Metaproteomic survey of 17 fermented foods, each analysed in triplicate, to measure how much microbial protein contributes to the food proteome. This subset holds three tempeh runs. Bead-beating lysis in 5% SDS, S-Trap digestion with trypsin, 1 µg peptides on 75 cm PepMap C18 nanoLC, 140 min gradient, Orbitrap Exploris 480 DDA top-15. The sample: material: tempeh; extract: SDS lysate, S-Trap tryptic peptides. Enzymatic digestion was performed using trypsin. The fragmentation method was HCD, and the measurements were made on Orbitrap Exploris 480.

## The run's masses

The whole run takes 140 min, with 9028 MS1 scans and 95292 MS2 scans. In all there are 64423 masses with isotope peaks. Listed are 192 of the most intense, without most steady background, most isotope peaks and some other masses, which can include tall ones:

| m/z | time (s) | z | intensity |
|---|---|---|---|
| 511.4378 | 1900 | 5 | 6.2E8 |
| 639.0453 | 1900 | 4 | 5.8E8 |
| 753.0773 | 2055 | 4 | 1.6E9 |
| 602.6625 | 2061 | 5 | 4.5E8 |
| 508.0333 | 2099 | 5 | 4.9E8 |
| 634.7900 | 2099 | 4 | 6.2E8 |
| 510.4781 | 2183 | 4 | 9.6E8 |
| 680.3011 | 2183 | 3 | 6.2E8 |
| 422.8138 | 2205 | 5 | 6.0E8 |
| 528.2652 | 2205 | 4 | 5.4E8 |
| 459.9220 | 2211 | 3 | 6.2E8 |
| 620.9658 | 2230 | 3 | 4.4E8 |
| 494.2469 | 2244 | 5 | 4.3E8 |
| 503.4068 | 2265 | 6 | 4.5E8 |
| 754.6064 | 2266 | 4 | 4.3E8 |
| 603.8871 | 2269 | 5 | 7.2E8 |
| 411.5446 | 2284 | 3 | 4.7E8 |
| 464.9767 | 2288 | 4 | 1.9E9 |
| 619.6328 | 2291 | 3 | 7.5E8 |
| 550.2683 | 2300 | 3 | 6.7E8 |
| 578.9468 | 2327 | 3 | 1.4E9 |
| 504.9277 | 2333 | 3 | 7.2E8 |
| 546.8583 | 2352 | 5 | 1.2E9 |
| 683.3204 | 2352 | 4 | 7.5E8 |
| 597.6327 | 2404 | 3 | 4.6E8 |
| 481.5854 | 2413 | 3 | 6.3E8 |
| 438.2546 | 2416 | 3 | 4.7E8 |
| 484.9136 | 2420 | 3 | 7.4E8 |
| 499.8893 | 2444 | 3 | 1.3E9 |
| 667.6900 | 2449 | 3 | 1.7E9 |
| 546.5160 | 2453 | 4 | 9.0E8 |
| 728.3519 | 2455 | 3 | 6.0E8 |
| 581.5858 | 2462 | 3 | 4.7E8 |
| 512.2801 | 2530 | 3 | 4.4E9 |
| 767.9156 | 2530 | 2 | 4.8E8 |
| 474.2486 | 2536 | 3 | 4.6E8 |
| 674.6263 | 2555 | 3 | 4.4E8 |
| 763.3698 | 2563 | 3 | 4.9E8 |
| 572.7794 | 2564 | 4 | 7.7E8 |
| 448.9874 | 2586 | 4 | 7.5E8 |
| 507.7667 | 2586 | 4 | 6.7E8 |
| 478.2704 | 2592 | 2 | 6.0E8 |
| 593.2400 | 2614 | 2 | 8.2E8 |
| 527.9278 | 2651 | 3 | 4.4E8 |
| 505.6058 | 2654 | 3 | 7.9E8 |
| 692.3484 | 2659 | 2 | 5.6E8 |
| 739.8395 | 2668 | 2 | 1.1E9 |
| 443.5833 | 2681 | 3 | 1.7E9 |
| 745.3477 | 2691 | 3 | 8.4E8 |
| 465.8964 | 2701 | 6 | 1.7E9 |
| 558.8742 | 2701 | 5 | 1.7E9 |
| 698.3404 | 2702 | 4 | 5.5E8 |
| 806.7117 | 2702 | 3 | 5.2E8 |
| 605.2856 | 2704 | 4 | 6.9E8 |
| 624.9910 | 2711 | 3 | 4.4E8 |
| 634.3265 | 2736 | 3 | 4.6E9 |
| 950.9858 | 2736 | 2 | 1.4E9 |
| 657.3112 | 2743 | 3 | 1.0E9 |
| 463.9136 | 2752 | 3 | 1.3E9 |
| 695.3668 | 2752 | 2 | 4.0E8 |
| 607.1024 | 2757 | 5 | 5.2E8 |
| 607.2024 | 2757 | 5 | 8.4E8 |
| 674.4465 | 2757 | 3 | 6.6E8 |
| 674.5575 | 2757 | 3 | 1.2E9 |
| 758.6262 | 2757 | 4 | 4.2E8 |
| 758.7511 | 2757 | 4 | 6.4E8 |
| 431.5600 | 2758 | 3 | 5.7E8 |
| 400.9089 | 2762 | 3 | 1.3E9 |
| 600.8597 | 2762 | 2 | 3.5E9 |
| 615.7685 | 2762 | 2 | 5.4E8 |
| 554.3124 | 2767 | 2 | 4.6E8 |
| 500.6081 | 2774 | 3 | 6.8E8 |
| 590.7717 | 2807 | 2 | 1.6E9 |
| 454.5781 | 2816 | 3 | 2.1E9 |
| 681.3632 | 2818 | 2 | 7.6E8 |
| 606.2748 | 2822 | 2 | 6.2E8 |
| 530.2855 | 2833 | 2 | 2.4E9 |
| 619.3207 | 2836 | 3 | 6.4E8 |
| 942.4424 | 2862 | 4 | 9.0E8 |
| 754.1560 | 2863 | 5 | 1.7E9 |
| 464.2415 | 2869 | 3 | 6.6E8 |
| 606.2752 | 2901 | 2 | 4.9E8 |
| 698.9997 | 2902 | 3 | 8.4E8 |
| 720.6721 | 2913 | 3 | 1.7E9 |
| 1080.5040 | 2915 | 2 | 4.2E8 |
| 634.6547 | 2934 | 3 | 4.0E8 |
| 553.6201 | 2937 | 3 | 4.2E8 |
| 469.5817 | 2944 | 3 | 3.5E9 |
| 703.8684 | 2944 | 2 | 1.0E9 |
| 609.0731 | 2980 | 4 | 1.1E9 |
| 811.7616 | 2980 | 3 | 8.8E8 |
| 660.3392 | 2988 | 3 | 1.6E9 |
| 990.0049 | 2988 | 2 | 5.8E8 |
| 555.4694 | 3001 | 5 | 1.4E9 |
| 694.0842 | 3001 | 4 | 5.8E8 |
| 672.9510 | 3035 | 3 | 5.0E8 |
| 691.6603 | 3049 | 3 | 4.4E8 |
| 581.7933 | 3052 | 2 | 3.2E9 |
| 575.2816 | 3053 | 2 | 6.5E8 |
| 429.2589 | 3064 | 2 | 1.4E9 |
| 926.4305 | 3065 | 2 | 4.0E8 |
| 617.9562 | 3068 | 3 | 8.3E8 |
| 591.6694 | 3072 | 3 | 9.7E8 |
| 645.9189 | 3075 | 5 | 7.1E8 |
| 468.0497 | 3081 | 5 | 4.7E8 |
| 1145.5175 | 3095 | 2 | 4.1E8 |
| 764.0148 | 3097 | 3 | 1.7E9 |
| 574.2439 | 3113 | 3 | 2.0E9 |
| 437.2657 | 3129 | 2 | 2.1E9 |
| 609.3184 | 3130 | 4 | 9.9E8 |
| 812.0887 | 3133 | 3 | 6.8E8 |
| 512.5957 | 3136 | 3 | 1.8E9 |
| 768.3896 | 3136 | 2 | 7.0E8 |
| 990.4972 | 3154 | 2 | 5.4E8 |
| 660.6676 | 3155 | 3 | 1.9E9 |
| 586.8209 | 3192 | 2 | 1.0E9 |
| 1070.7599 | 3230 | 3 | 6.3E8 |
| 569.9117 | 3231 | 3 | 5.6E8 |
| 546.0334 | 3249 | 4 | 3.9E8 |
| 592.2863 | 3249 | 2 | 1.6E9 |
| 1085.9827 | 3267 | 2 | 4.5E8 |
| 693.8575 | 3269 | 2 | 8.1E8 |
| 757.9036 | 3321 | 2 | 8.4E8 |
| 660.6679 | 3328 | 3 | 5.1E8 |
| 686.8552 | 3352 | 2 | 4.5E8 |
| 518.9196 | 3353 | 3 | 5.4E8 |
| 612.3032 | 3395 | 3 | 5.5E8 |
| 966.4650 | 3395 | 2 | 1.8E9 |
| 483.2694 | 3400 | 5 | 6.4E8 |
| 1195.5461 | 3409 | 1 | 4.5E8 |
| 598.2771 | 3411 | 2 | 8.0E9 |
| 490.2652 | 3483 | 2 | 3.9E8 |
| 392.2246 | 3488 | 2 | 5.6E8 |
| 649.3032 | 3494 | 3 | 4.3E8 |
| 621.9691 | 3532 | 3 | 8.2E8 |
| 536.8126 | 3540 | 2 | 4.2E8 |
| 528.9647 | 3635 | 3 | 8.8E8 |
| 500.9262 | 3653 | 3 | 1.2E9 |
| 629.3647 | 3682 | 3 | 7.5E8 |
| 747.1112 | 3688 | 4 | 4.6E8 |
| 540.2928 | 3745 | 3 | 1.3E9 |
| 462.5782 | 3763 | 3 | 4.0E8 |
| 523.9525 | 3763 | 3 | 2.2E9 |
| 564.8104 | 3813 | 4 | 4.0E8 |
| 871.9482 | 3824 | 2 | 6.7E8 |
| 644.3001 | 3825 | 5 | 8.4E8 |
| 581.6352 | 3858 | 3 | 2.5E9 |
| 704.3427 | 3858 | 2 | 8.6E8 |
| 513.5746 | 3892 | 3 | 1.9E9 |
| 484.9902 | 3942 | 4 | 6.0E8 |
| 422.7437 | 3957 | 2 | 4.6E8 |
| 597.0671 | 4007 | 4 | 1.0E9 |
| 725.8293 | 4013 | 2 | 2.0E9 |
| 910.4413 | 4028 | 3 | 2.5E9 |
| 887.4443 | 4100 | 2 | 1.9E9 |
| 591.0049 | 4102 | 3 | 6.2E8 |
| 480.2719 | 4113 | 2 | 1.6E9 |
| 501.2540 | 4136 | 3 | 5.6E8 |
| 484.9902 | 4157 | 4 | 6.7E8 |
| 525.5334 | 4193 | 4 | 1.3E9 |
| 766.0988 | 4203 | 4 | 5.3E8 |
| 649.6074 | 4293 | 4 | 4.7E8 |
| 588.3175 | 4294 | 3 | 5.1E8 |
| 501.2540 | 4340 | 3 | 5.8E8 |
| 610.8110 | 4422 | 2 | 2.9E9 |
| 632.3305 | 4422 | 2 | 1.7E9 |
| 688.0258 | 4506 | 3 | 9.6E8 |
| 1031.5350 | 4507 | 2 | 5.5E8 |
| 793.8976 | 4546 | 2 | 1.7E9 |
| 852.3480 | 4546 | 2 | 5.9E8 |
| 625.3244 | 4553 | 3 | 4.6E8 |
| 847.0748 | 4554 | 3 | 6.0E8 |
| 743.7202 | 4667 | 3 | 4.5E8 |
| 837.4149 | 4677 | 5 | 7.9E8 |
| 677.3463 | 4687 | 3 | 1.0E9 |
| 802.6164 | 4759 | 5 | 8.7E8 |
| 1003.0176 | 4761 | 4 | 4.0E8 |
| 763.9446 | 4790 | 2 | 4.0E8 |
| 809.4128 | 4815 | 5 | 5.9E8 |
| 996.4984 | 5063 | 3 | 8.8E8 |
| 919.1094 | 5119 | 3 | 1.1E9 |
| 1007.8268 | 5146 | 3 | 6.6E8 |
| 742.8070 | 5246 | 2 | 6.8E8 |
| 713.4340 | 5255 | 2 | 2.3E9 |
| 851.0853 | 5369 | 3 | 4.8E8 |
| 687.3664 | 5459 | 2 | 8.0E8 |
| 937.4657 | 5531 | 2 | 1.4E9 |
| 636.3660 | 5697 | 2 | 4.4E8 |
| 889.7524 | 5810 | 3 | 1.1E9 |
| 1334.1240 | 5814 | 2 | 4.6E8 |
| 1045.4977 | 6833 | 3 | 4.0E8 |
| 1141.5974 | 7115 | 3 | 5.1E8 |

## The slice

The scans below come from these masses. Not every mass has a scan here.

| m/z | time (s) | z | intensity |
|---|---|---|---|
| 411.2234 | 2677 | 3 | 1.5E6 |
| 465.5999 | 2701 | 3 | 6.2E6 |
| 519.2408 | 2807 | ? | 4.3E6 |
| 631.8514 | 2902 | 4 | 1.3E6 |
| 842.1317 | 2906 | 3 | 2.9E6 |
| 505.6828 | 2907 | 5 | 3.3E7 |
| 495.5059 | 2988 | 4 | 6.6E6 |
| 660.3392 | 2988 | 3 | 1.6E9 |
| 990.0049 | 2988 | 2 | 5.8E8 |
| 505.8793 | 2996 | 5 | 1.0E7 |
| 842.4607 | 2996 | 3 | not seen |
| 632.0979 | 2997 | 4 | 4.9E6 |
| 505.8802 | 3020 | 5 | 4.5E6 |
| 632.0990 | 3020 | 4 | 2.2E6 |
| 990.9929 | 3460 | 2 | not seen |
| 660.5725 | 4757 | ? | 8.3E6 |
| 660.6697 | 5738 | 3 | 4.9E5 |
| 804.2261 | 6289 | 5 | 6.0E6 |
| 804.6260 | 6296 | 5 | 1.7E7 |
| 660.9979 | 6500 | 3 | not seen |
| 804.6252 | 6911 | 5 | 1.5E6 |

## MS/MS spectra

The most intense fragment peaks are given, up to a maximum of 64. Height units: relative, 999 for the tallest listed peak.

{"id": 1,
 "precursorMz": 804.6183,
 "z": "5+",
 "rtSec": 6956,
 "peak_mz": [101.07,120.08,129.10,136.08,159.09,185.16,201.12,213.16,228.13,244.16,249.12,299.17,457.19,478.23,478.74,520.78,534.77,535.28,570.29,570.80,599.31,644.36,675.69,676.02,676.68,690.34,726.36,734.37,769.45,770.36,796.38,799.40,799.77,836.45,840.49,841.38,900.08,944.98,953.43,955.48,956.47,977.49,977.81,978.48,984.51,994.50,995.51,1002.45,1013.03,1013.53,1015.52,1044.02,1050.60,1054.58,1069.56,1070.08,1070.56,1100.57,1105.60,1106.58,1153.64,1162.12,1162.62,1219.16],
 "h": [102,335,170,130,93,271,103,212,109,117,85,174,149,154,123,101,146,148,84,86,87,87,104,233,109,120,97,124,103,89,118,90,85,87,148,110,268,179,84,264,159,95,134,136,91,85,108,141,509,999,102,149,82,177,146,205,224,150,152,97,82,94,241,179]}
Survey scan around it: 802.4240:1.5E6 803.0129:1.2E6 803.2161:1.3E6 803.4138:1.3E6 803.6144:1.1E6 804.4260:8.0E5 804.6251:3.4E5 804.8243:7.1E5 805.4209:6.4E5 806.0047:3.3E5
Ranked matches: not identified

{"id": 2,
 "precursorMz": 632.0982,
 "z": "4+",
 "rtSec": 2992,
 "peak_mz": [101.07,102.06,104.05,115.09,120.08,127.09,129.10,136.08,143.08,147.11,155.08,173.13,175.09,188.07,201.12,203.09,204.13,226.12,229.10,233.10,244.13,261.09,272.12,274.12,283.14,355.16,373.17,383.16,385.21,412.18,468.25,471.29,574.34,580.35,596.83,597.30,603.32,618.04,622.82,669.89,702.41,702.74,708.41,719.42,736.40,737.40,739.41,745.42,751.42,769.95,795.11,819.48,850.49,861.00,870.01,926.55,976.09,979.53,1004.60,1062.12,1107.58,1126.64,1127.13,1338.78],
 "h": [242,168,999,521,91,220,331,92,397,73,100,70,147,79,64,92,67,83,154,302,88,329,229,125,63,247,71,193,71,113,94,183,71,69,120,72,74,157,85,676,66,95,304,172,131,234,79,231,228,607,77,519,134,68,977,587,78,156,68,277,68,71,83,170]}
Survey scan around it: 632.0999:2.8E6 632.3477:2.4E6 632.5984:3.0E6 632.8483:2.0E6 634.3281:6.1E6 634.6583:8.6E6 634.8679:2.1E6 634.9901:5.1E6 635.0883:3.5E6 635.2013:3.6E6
Ranked matches: {"AAMEN(+0.98)GVLTVTVPKEEQKKPQVK": "very high"}
Ions assigned: imm(Q) 101.07, imm(E) 102.06, imm(M) 104.05, a2 115.09, y1-18 129.10, b2 143.08, y1 147.11, internal-TV-28 173.13, internal-AM-28 175.09, internal-TV 201.12, internal-AM 203.09, internal-PQ 226.12, internal-ME-28 233.10, internal-ME 261.09, internal-N(+0.98)GV 272.12, b3 274.12, internal-N(+0.98)GVL 385.21, y4 471.29, y15^3 580.35, y16^3 618.04, y11^2 669.89, y19^3 708.41, y12^2 719.42, y20^3 751.42, y13^2 769.95, y21^3 795.11, y14^2 819.48, y15-18^2 861.00, y15^2 870.01, y16^2 926.55, y17^2 976.09, y18^2 1004.60, y19^2 1062.12, y11 1338.78

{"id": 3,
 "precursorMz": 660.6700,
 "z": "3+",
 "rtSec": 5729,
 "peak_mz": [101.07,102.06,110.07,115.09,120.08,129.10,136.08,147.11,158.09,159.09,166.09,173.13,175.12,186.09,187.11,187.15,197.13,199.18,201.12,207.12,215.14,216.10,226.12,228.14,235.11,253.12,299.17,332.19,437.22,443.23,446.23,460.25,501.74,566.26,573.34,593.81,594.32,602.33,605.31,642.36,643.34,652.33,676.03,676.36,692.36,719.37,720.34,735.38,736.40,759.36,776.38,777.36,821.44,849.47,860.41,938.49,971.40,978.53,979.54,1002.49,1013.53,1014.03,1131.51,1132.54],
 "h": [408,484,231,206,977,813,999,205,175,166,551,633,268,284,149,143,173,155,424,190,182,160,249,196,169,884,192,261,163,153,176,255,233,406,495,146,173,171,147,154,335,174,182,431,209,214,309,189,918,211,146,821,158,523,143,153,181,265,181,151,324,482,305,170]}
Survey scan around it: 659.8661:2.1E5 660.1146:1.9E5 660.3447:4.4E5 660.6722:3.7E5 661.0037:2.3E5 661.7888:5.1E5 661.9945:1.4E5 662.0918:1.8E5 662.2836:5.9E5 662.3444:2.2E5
Ranked matches: {"RPSYTN(+0.98)GPQEIYIQQGK": "high"}
Ions assigned: imm(Q) 101.07, imm(E) 102.06, y1-18 129.10, imm(Y) 136.08, y1 147.11, y2-17 187.11, y3 332.19, y4-17 443.23, y4 460.25, b9^2 501.74, b10^2 566.26, y5 573.34, y10-17^2 593.81, y10-17^2 M+1 594.32, y10^2 602.33, b5 605.31, y6-17 719.37, b6 720.34, y6 736.40, b7 777.36, y8 978.53, b10 1131.51

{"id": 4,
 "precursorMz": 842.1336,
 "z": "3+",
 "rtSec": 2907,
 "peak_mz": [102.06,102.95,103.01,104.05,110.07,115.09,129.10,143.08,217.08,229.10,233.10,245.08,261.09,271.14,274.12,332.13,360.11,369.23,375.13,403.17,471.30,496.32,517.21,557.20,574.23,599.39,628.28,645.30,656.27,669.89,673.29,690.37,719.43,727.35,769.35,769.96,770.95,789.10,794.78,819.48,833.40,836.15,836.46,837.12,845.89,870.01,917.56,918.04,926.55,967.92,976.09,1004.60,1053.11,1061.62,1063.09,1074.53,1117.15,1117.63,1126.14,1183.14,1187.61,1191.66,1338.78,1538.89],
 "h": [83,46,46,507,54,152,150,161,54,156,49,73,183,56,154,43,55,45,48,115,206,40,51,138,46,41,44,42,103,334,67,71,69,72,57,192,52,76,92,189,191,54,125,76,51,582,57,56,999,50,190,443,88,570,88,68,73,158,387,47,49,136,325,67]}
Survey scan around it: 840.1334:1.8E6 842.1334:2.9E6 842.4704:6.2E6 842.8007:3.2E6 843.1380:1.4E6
Relative to scan 2, the neutral mass is about 0.98 Da lighter. The peaks in common include that scan's y11^2, y12^2, y13^2, y14^2, y15^2, y16^2, y17^2 and y18^2. Moved by the same mass, divided by the ion's charge: scan 2's y19^2 to 1061.62, y21^3 to 794.78.
Ranked matches: {"AAMENGVLTVTVPKEEQKKPQVK": "very high"}
Ions assigned: imm(E) 102.06, imm(M) 104.05, a2 115.09, y1-18 129.10, b2 143.08, internal-ME-28 233.10, internal-ME 261.09, internal-NGV 271.14, b3 274.12, internal-AME 332.13, internal-MEN 375.13, b4 403.17, y4 471.30, b5 517.21, b6-17 557.20, b6 574.23, y5 599.39, a7 645.30, b7-17 656.27, y11^2 669.89, b7 673.29, y12^2 719.43, y13^2 769.96, y21^3 794.78, y14^2 819.48, parent-17^3 836.46, y15^2 870.01, y16-17^2 918.04, y16^2 926.55, y17^2 976.09, y18^2 1004.60, y19-17^2 1053.11, y19^2 1061.62, y20-17^2 1117.63, y20^2 1126.14, y21-17^2 1183.14, y21^2 1191.66, y11 1338.78, y13 1538.89

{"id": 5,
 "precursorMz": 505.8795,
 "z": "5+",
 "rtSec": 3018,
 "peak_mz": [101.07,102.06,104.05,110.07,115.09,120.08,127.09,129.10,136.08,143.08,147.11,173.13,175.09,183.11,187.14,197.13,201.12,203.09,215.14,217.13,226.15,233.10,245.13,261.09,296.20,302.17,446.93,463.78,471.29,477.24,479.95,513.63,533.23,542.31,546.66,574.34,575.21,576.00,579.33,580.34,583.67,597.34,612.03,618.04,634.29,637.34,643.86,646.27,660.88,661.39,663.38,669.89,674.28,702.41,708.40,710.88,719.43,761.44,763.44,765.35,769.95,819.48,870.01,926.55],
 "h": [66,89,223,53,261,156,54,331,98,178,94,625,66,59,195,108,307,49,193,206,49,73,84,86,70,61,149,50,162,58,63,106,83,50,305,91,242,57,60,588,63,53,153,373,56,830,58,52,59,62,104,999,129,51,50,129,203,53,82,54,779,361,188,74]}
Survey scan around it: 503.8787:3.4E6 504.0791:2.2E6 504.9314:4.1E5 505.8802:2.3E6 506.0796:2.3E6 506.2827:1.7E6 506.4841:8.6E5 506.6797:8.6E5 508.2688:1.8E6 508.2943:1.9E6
Same neutral mass as scan 2, at another charge and at about the same time. The peaks in common include that scan's y11^2, y12^2, y13^2, y14^2, y15^2, y15^3, y16^2 and y16^3.
Ranked matches: {"AAMEN(+0.98)GVLTVTVPKEEQKKPQVK": "high"}
Ions assigned: imm(Q) 101.07, imm(E) 102.06, imm(M) 104.05, a2 115.09, y1-18 129.10, b2 143.08, y1 147.11, internal-TV-28 173.13, internal-AM-28 175.09, internal-TV-18 183.11, internal-LT-28 187.14, internal-VP 197.13, internal-TV 201.12, internal-AM 203.09, internal-LT 215.14, internal-PK 226.15, internal-ME-28 233.10, internal-ME 261.09, internal-TVT 302.17, y11^3 446.93, y4 471.29, y12^3 479.95, y13^3 513.63, y14^3 546.66, b6 575.21, y15^3 580.34, y16^3 618.04, y11-18^2 660.88, y11-18^2 M+1 661.39, y11^2 669.89, b7 674.28, y12^2 719.43, y13-17^2 761.44, y13^2 769.95, y14^2 819.48, y15^2 870.01, y16^2 926.55

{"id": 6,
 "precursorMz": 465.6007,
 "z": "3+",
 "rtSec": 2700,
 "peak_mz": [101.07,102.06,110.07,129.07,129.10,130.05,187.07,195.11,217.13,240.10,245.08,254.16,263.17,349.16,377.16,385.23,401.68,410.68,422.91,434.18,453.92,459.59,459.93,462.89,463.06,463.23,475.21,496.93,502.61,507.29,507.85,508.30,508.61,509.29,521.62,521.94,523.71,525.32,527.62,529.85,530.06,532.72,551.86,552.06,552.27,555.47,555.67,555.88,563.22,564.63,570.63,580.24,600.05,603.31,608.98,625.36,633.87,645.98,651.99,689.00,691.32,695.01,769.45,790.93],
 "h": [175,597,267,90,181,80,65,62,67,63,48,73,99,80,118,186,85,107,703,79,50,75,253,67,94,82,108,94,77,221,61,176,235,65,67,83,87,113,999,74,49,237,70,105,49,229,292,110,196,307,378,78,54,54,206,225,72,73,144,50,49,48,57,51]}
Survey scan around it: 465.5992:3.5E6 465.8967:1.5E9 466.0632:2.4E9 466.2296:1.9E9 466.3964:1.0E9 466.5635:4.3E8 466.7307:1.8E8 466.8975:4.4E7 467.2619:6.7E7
Ranked matches: {"QPRPFPFPRPR": "low"}
Ions assigned: a1 101.07, y2-18 254.16, y4^2 263.17, y6^2 385.23, y10^3 422.91, parent-18^3 459.59, parent-17^3 459.93, y8^2 507.29, y4-17 508.30, y4 525.32, y10-17^2 625.36, y10^2 633.87, y6 769.45

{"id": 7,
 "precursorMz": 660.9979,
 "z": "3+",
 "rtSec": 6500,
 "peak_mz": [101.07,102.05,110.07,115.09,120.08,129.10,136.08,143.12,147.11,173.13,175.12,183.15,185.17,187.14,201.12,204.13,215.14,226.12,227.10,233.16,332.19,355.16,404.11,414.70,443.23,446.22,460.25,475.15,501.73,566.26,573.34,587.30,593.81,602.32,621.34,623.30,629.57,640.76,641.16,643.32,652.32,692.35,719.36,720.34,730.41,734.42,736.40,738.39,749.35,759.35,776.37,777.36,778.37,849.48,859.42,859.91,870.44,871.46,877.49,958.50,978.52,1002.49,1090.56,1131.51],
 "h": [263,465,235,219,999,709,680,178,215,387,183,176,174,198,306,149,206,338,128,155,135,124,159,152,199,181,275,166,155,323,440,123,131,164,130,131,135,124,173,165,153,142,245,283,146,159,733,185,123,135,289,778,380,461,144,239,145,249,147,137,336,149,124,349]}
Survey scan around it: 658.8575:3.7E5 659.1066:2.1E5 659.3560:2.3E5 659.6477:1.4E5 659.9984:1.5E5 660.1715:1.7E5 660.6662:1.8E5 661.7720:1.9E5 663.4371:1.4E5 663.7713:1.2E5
Ranked matches: {"RPSYTN(+0.98)GPQEIYIQQGK picked at isotope +1": "high"}
Ions assigned: imm(Q) 101.07, imm(E) 102.05, y1-18 129.10, imm(Y) 136.08, y1 147.11, y2 204.13, y3 332.19, y4-17 443.23, y4 460.25, b9^2 501.73, b10^2 566.26, y5 573.34, b5-18 587.30, y10-17^2 593.81, y10^2 602.32, b6 720.34, y6 736.40, b7-18 759.35, b7 777.36, y7 849.48, y8 978.52, b10 1131.51

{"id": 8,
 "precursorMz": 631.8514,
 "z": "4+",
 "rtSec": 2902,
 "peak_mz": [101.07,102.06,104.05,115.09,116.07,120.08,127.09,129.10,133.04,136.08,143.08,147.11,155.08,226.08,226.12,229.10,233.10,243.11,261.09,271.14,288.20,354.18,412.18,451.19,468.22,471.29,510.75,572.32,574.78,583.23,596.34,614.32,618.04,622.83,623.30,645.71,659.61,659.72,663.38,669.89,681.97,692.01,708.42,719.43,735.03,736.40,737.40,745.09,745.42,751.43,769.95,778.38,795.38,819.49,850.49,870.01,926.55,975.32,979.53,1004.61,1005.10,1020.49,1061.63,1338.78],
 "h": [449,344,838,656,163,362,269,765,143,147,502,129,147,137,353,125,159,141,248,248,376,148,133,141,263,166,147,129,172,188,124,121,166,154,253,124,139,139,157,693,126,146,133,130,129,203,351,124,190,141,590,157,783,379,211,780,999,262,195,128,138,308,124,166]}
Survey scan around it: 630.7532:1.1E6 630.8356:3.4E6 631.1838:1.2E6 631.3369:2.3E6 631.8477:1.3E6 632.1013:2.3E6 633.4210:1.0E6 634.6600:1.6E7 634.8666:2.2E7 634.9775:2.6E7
Same neutral mass as scan 4, at another charge and at about the same time. Recurring here: that scan's y11, y11^2, y12^2, y13^2, y14^2, y15^2, y16^2 and y19^2.
Ranked matches: {"AAMENGVLTVTVPKEEQKKPQVK": "very high"}
Ions assigned: imm(Q) 101.07, imm(E) 102.06, imm(M) 104.05, a2 115.09, y1-18 129.10, b2 143.08, y1 147.11, internal-NGV 271.14, y4 471.29, y21^4 596.34, y16^3 618.04, y11^2 669.89, y12^2 719.43, y13^2 769.95, y14^2 819.49, y15^2 870.01, y16^2 926.55, y19^2 1061.63, y11 1338.78

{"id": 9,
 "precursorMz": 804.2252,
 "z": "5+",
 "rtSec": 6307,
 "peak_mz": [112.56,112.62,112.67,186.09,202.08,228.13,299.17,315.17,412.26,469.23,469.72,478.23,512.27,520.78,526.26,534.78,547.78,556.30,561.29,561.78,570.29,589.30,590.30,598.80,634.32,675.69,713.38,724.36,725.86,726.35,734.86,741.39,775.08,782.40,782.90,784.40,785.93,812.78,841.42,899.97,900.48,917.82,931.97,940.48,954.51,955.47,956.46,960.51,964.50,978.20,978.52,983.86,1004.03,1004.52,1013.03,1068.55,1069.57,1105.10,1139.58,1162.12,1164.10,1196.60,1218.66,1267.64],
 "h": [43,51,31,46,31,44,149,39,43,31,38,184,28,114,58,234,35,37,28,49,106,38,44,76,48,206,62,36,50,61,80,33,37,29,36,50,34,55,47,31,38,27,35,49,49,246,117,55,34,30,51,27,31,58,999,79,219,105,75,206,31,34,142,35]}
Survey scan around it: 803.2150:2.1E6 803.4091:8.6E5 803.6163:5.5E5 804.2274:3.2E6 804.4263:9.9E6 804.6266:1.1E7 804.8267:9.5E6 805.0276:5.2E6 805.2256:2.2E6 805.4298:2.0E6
Ranked matches: {"TNDRPSIGNLAGANSLLNALPEEVIQHTFNLKSQQAR": "high"}
Ions assigned: internal-AN 186.09, internal-NS 202.08, internal-NL 228.13, internal-NLA 299.17, internal-NSL 315.17, internal-LLNA 412.26, b9-18^2 469.23, b9-17^2 469.72, b9^2 478.23, b10-17^2 526.26, b10^2 534.78, b11-18^2 561.29, b11-17^2 561.78, b11^2 570.29, y5 589.30, b12-17^2 590.30, b12^2 598.80, b13^2 634.32, y17^3 675.69, y18^3 713.38, b15-18^2 725.86, b15-17^2 726.35, b15^2 734.86, y20^3 775.08, b16-18^2 782.40, b16-17^2 782.90, b7 784.40, y13^2 785.93, y21^3 812.78, b8 841.42, b19-17^2 931.97, b19^2 940.48, b9 955.47, y16^2 964.50, y27^3 983.86, y17-18^2 1004.03, y17-17^2 1004.52, y17^2 1013.03, b10 1068.55, y18^2 1069.57, y19^2 1105.10, b11 1139.58, y20^2 1162.12, b12 1196.60, y21^2 1218.66, b13 1267.64

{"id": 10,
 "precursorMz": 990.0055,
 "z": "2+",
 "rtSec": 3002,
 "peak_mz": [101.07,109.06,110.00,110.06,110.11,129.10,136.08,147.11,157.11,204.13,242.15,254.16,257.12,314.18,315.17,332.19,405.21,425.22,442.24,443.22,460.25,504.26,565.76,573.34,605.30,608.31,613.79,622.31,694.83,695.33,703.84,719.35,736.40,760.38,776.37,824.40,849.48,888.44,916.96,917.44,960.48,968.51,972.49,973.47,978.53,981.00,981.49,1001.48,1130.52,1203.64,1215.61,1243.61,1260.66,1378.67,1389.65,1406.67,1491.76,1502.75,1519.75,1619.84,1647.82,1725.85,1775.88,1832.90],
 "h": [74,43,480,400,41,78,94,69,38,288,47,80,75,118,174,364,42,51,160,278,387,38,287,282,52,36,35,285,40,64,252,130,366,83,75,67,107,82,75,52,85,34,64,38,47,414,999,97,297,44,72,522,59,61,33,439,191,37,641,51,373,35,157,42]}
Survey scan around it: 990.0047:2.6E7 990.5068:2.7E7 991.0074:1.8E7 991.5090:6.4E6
Compared with scan 3, the neutral mass is about 0.99 Da lighter. Recurring here: that scan's b5, y1, y3, y4, y5, y6 and y8. Moved by the same mass, divided by the ion's charge: scan 3's b6 to 719.35, b7 to 776.37, b10 to 1130.52, b10^2 to 565.76.
Ranked matches: {"RPSYTNGPQEIYIQQGK": "very high"}
Ions assigned: imm(Q) 101.07, y1-18 129.10, imm(Y) 136.08, y1 147.11, y2 204.13, internal-IQ 242.15, b2 254.16, internal-QQ 257.12, y3-18 314.18, y3-17 315.17, y3 332.19, internal-YIQ 405.21, y4-18 442.24, y4-17 443.22, y4 460.25, b4 504.26, b10^2 565.76, y5 573.34, b5 605.30, b11-17^2 613.79, b11^2 622.31, b12-18^2 694.83, b12-17^2 695.33, b12^2 703.84, b6 719.35, y6 736.40, b13^2 760.38, b7 776.37, b14^2 824.40, y7 849.48, b15^2 888.44, b16^2 916.96, y8 978.53, parent-18^2 981.00, parent-17^2 981.49, b9 1001.48, b10 1130.52, y10 1203.64, a11 1215.61, b11 1243.61, y11 1260.66, a12 1378.67, b12-17 1389.65, b12 1406.67, a13 1491.76, b13 1519.75, b14 1647.82, y15 1725.85, b15 1775.88, b16 1832.90

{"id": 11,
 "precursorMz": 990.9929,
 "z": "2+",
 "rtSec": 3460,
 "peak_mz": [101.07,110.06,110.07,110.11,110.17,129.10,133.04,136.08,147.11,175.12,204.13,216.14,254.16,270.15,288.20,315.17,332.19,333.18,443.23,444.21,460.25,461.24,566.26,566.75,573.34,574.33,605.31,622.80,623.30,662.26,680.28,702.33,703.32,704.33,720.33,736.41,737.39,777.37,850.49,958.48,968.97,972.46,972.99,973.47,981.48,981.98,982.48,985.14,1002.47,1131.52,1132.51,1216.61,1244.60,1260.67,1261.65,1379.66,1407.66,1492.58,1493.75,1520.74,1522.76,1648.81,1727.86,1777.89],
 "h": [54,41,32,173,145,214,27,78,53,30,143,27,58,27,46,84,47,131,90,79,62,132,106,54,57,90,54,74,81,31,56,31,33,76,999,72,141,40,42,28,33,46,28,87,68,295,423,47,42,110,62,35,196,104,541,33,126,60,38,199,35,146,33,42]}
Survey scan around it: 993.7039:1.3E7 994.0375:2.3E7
Compared with scan 3, this peptide measures about 0.98 Da heavier. The peaks in common include scan 3's b5, b6, b7, b10, b10^2 and y1. Shifted by that mass: that scan's y3 to 333.18, y4 to 461.24, y5 to 574.33, y6 to 737.39.
Ranked matches: {"RPSYTN(+0.98)GPQEIYIQQ(+0.98)GK": "high", "RPSYTN(+0.98)GPQEIYIQQGK picked at isotope +1": "very low"}
The 1 Da shift has two readings: isotope or deamidation.
Ions assigned (first sequence): imm(Q) 101.07, y1-18 129.10, imm(Y) 136.08, y1 147.11, y2 204.13, b2 254.16, y3-18 315.17, y3 333.18, y4-18 443.23, y4-17 444.21, y4 461.24, b10^2 566.26, y5 574.33, b5 605.31, b11^2 622.80, b11^2 M+1 623.30, b6-18 702.33, b12^2 704.33, b6 720.33, y6 737.39, b7 777.37, parent-18^2 981.98, parent-17^2 982.48, b9 1002.47, b10 1131.52, b11 1244.60, y11 1261.65, a12 1379.66, b12 1407.66, b13 1520.74, b14 1648.81

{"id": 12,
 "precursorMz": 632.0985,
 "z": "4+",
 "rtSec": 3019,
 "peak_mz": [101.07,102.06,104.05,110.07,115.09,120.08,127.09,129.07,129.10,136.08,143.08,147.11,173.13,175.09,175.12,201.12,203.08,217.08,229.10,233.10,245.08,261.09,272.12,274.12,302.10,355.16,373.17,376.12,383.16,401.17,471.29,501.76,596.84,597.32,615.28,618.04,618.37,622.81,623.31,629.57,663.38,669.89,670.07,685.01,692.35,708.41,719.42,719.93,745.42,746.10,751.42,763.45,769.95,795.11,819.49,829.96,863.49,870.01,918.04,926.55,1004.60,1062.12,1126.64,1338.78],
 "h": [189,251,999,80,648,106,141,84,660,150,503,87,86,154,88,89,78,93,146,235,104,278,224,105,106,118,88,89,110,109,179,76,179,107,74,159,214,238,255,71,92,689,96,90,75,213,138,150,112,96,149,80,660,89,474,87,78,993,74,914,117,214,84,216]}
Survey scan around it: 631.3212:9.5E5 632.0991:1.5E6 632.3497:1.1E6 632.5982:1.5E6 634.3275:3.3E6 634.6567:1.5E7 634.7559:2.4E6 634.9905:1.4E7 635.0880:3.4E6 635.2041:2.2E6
The same precursor as scan 2 and at about the same time. Recurring here: scan 2's y14^2, y15^2, y16^2, y16^3, y18^2, y19^3, y20^3 and y21^3.
Ranked matches: {"AAMEN(+0.98)GVLTVTVPKEEQKKPQVK": "high"}
Ions assigned: imm(Q) 101.07, imm(E) 102.06, imm(M) 104.05, a2 115.09, y1-18 129.10, b2 143.08, y1 147.11, internal-TV-28 173.13, internal-AM-28 175.09, internal-TV 201.12, internal-AM 203.08, internal-EN(+0.98)-28 217.08, internal-ME-28 233.10, internal-EN(+0.98) 245.08, internal-ME 261.09, internal-N(+0.98)GV 272.12, b3 274.12, internal-EN(+0.98)G 302.10, internal-MEN(+0.98) 376.12, internal-EN(+0.98)GV 401.17, y4 471.29, y16^3 618.04, y16^3 M+1 618.37, y11^2 669.89, y18^3 670.07, y19^3 708.41, y12^2 719.42, y12^2 M+1 719.93, y20^3 751.42, y13^2 769.95, y21^3 795.11, y14^2 819.49, y15^2 870.01, y16-17^2 918.04, y16^2 926.55, y18^2 1004.60, y20^2 1126.64, y11 1338.78

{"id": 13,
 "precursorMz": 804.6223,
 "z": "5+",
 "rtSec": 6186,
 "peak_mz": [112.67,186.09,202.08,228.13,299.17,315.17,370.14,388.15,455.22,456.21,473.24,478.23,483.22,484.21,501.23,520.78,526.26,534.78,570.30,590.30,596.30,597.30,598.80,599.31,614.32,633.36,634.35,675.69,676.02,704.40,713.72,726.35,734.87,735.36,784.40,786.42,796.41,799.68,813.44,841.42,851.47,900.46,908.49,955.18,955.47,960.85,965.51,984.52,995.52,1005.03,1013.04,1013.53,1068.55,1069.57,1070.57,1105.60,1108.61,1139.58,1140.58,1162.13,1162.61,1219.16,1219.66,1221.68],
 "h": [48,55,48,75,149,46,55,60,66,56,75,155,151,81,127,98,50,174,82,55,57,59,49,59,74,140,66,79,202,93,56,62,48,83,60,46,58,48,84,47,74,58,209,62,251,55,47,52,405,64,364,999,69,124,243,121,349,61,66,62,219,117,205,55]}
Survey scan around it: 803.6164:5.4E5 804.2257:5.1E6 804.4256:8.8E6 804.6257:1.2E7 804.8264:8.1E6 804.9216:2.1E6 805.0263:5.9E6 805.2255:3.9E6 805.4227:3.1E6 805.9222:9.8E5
Ranked matches: {"TNDRPSIGNLAGANSLLNALPEEVIQHTFN(+0.98)LKSQQAR picked at isotope +1": "low", "TNDRPSIGNLAGAN(+0.98)SLLNALPEEVIQHTFNLKSQ(+0.98)QAR": "very low", "TNDRPSIGNLAGAN(+0.98)SLLNALPEEVIQHTFNLKSQQ(+0.98)AR": "very low"}
Ions assigned (first sequence): internal-AN 186.09, internal-NS 202.08, internal-NL 228.13, internal-NLA 299.17, internal-NSL 315.17, b9^2 478.23, b10-17^2 526.26, b10^2 534.78, b11^2 570.30, b12-17^2 590.30, b12^2 598.80, b12^2 M+1 599.31, y17^3 676.02, y18^3 713.72, b15-17^2 726.35, b15^2 734.87, b15^2 M+1 735.36, b7 784.40, y13^2 786.42, b8 841.42, y15^2 900.46, b9 955.47, y17-17^2 1005.03, y17^2 1013.53, b10 1068.55, y19^2 1105.60, b11 1139.58, b11 M+1 1140.58, y20^2 1162.61, y21^2 1219.16, y21^2 M+1 1219.66

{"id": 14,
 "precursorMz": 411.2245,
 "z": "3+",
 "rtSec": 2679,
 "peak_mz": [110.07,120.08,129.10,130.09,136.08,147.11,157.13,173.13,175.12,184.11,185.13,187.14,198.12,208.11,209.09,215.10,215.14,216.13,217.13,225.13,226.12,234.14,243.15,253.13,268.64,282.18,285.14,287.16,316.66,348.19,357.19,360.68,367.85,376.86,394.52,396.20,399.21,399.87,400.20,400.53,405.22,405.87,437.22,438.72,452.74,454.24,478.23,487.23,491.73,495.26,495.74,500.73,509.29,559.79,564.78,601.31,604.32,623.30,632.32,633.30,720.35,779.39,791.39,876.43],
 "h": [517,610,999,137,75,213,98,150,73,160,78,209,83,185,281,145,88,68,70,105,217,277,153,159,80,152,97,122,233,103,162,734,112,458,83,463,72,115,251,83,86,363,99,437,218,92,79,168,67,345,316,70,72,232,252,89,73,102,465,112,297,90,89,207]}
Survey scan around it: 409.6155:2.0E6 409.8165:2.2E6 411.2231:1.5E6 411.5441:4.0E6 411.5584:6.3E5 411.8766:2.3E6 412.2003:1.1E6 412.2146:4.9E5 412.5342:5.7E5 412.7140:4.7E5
Ranked matches: {"(+42.01)-ATLIAPSHHSR": "very high"}
Ions assigned: imm(H) 110.07, y1 175.12, b2 215.10, y4^2 268.64, internal-IAP 282.18, y6^2 360.68, y7^2 396.20, y3 399.21, parent-18^3 405.22, y8^2 452.74, y9^2 509.29, y5 623.30, y6 720.35, y7 791.39
Likely co-fragmented peptide: NKNPFHFNSK, charge 3, m/z 411.54; its peaks: y1 147.11, y2 234.14, b2 243.15, y3 348.19, b3 357.19, b4 454.24, y4 495.26, b5 601.31, y5 632.32, y6 779.39, y7 876.43

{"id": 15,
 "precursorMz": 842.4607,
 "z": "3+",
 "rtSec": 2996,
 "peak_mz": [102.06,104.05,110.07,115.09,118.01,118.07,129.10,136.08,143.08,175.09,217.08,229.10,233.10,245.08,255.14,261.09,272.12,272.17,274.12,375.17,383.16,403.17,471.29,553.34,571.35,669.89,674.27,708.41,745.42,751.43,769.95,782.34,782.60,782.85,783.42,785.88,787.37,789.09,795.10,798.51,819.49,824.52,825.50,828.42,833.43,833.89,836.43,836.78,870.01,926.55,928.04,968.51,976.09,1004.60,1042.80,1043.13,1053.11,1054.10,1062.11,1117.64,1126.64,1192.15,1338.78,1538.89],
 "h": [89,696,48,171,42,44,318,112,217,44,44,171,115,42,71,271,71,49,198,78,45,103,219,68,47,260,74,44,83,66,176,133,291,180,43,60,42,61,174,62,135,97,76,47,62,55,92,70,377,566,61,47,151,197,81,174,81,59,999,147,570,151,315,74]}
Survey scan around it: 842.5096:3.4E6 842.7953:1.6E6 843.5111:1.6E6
The same neutral mass as scan 5, at another charge and at about the same time. The peaks in common include scan 5's b2, b7, y4, y11^2, y13^2, y14^2, y15^2 and y16^2.
Ranked matches: {"AAMEN(+0.98)GVLTVTVPKEEQKKPQVK": "very high"}
Ions assigned: imm(E) 102.06, imm(M) 104.05, a2 115.09, y1-18 129.10, b2 143.08, internal-EN(+0.98)-28 217.08, internal-ME-28 233.10, internal-EN(+0.98) 245.08, internal-ME 261.09, internal-N(+0.98)GV 272.12, b3 274.12, a4 375.17, b4 403.17, y4 471.29, y11^2 669.89, b7 674.27, y20^3 751.43, y13^2 769.95, b8 787.37, y21^3 795.10, y14^2 819.49, parent-17^3 836.78, y15^2 870.01, y16^2 926.55, y17^2 976.09, y18^2 1004.60, y19-18^2 1053.11, y19^2 1062.11, y20-18^2 1117.64, y20^2 1126.64, y21^2 1192.15, y11 1338.78, y13 1538.89

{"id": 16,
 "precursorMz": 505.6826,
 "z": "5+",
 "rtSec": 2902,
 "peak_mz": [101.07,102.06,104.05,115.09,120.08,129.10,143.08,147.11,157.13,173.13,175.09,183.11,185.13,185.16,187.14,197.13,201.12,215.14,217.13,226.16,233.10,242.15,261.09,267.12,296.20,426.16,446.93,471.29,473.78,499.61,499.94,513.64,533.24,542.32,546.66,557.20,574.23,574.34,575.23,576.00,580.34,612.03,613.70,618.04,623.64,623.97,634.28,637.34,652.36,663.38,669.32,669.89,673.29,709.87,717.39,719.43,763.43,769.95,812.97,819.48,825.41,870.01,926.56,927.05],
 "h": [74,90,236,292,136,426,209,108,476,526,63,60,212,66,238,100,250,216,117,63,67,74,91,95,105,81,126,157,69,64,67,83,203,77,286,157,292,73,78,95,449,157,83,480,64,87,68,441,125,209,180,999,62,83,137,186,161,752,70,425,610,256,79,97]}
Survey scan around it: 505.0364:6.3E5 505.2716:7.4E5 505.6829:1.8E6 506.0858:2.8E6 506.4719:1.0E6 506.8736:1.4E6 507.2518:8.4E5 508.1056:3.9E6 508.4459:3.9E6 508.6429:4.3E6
Same neutral mass as scan 8, in a different charge state and at about the same time. The peaks in common include scan 8's y4, y11^2, y12^2, y13^2, y14^2, y15^2, y16^2 and y16^3.
Ranked matches: {"AAMENGVLTVTVPKEEQKKPQVK": "high"}
Ions assigned: imm(Q) 101.07, imm(E) 102.06, imm(M) 104.05, a2 115.09, y1-18 129.10, b2 143.08, y1 147.11, internal-TV-28 173.13, internal-TV-18 183.11, internal-LT-28 187.14, internal-VP 197.13, internal-TV 201.12, internal-LT 215.14, internal-PK 226.16, internal-ME-28 233.10, internal-ME 261.09, y11^3 446.93, y4 471.29, y13^3 513.64, y14^3 546.66, b6-17 557.20, b6 574.23, y15^3 580.34, y16^3 618.04, y11^2 669.89, b7 673.29, y12^2 719.43, y13^2 769.95, y14^2 819.48, y15^2 870.01, y16^2 926.56, y16^2 M+1 927.05

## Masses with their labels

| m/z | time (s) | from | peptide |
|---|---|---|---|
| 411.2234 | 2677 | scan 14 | (+42.01)-ATLIAPSHHSR |
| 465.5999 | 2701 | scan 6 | QPRPFPFPRPR (uncertain) |
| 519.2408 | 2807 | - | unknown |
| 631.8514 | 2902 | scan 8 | AAMENGVLTVTVPKEEQKKPQVK |
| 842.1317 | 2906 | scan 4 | AAMENGVLTVTVPKEEQKKPQVK |
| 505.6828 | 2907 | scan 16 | AAMENGVLTVTVPKEEQKKPQVK |
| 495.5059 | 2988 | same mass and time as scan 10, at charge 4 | RPSYTNGPQEIYIQQGK |
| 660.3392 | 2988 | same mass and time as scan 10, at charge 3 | RPSYTNGPQEIYIQQGK |
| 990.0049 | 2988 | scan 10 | RPSYTNGPQEIYIQQGK |
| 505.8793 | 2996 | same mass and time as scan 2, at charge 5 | AAMEN(+0.98)GVLTVTVPKEEQKKPQVK |
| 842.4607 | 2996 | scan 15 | AAMEN(+0.98)GVLTVTVPKEEQKKPQVK |
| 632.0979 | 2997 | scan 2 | AAMEN(+0.98)GVLTVTVPKEEQKKPQVK |
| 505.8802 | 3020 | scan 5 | AAMEN(+0.98)GVLTVTVPKEEQKKPQVK |
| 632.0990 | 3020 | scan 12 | AAMEN(+0.98)GVLTVTVPKEEQKKPQVK |
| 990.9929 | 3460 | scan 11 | RPSYTN(+0.98)GPQEIYIQQ(+0.98)GK |
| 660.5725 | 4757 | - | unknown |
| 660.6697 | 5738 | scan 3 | RPSYTN(+0.98)GPQEIYIQQGK |
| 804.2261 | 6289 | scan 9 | TNDRPSIGNLAGANSLLNALPEEVIQHTFNLKSQQAR |
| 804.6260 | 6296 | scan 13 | TNDRPSIGNLAGANSLLNALPEEVIQHTFN(+0.98)LKSQQAR picked at isotope +1 (uncertain) |
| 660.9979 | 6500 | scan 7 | RPSYTN(+0.98)GPQEIYIQQGK picked at isotope +1 |
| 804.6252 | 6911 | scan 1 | unknown |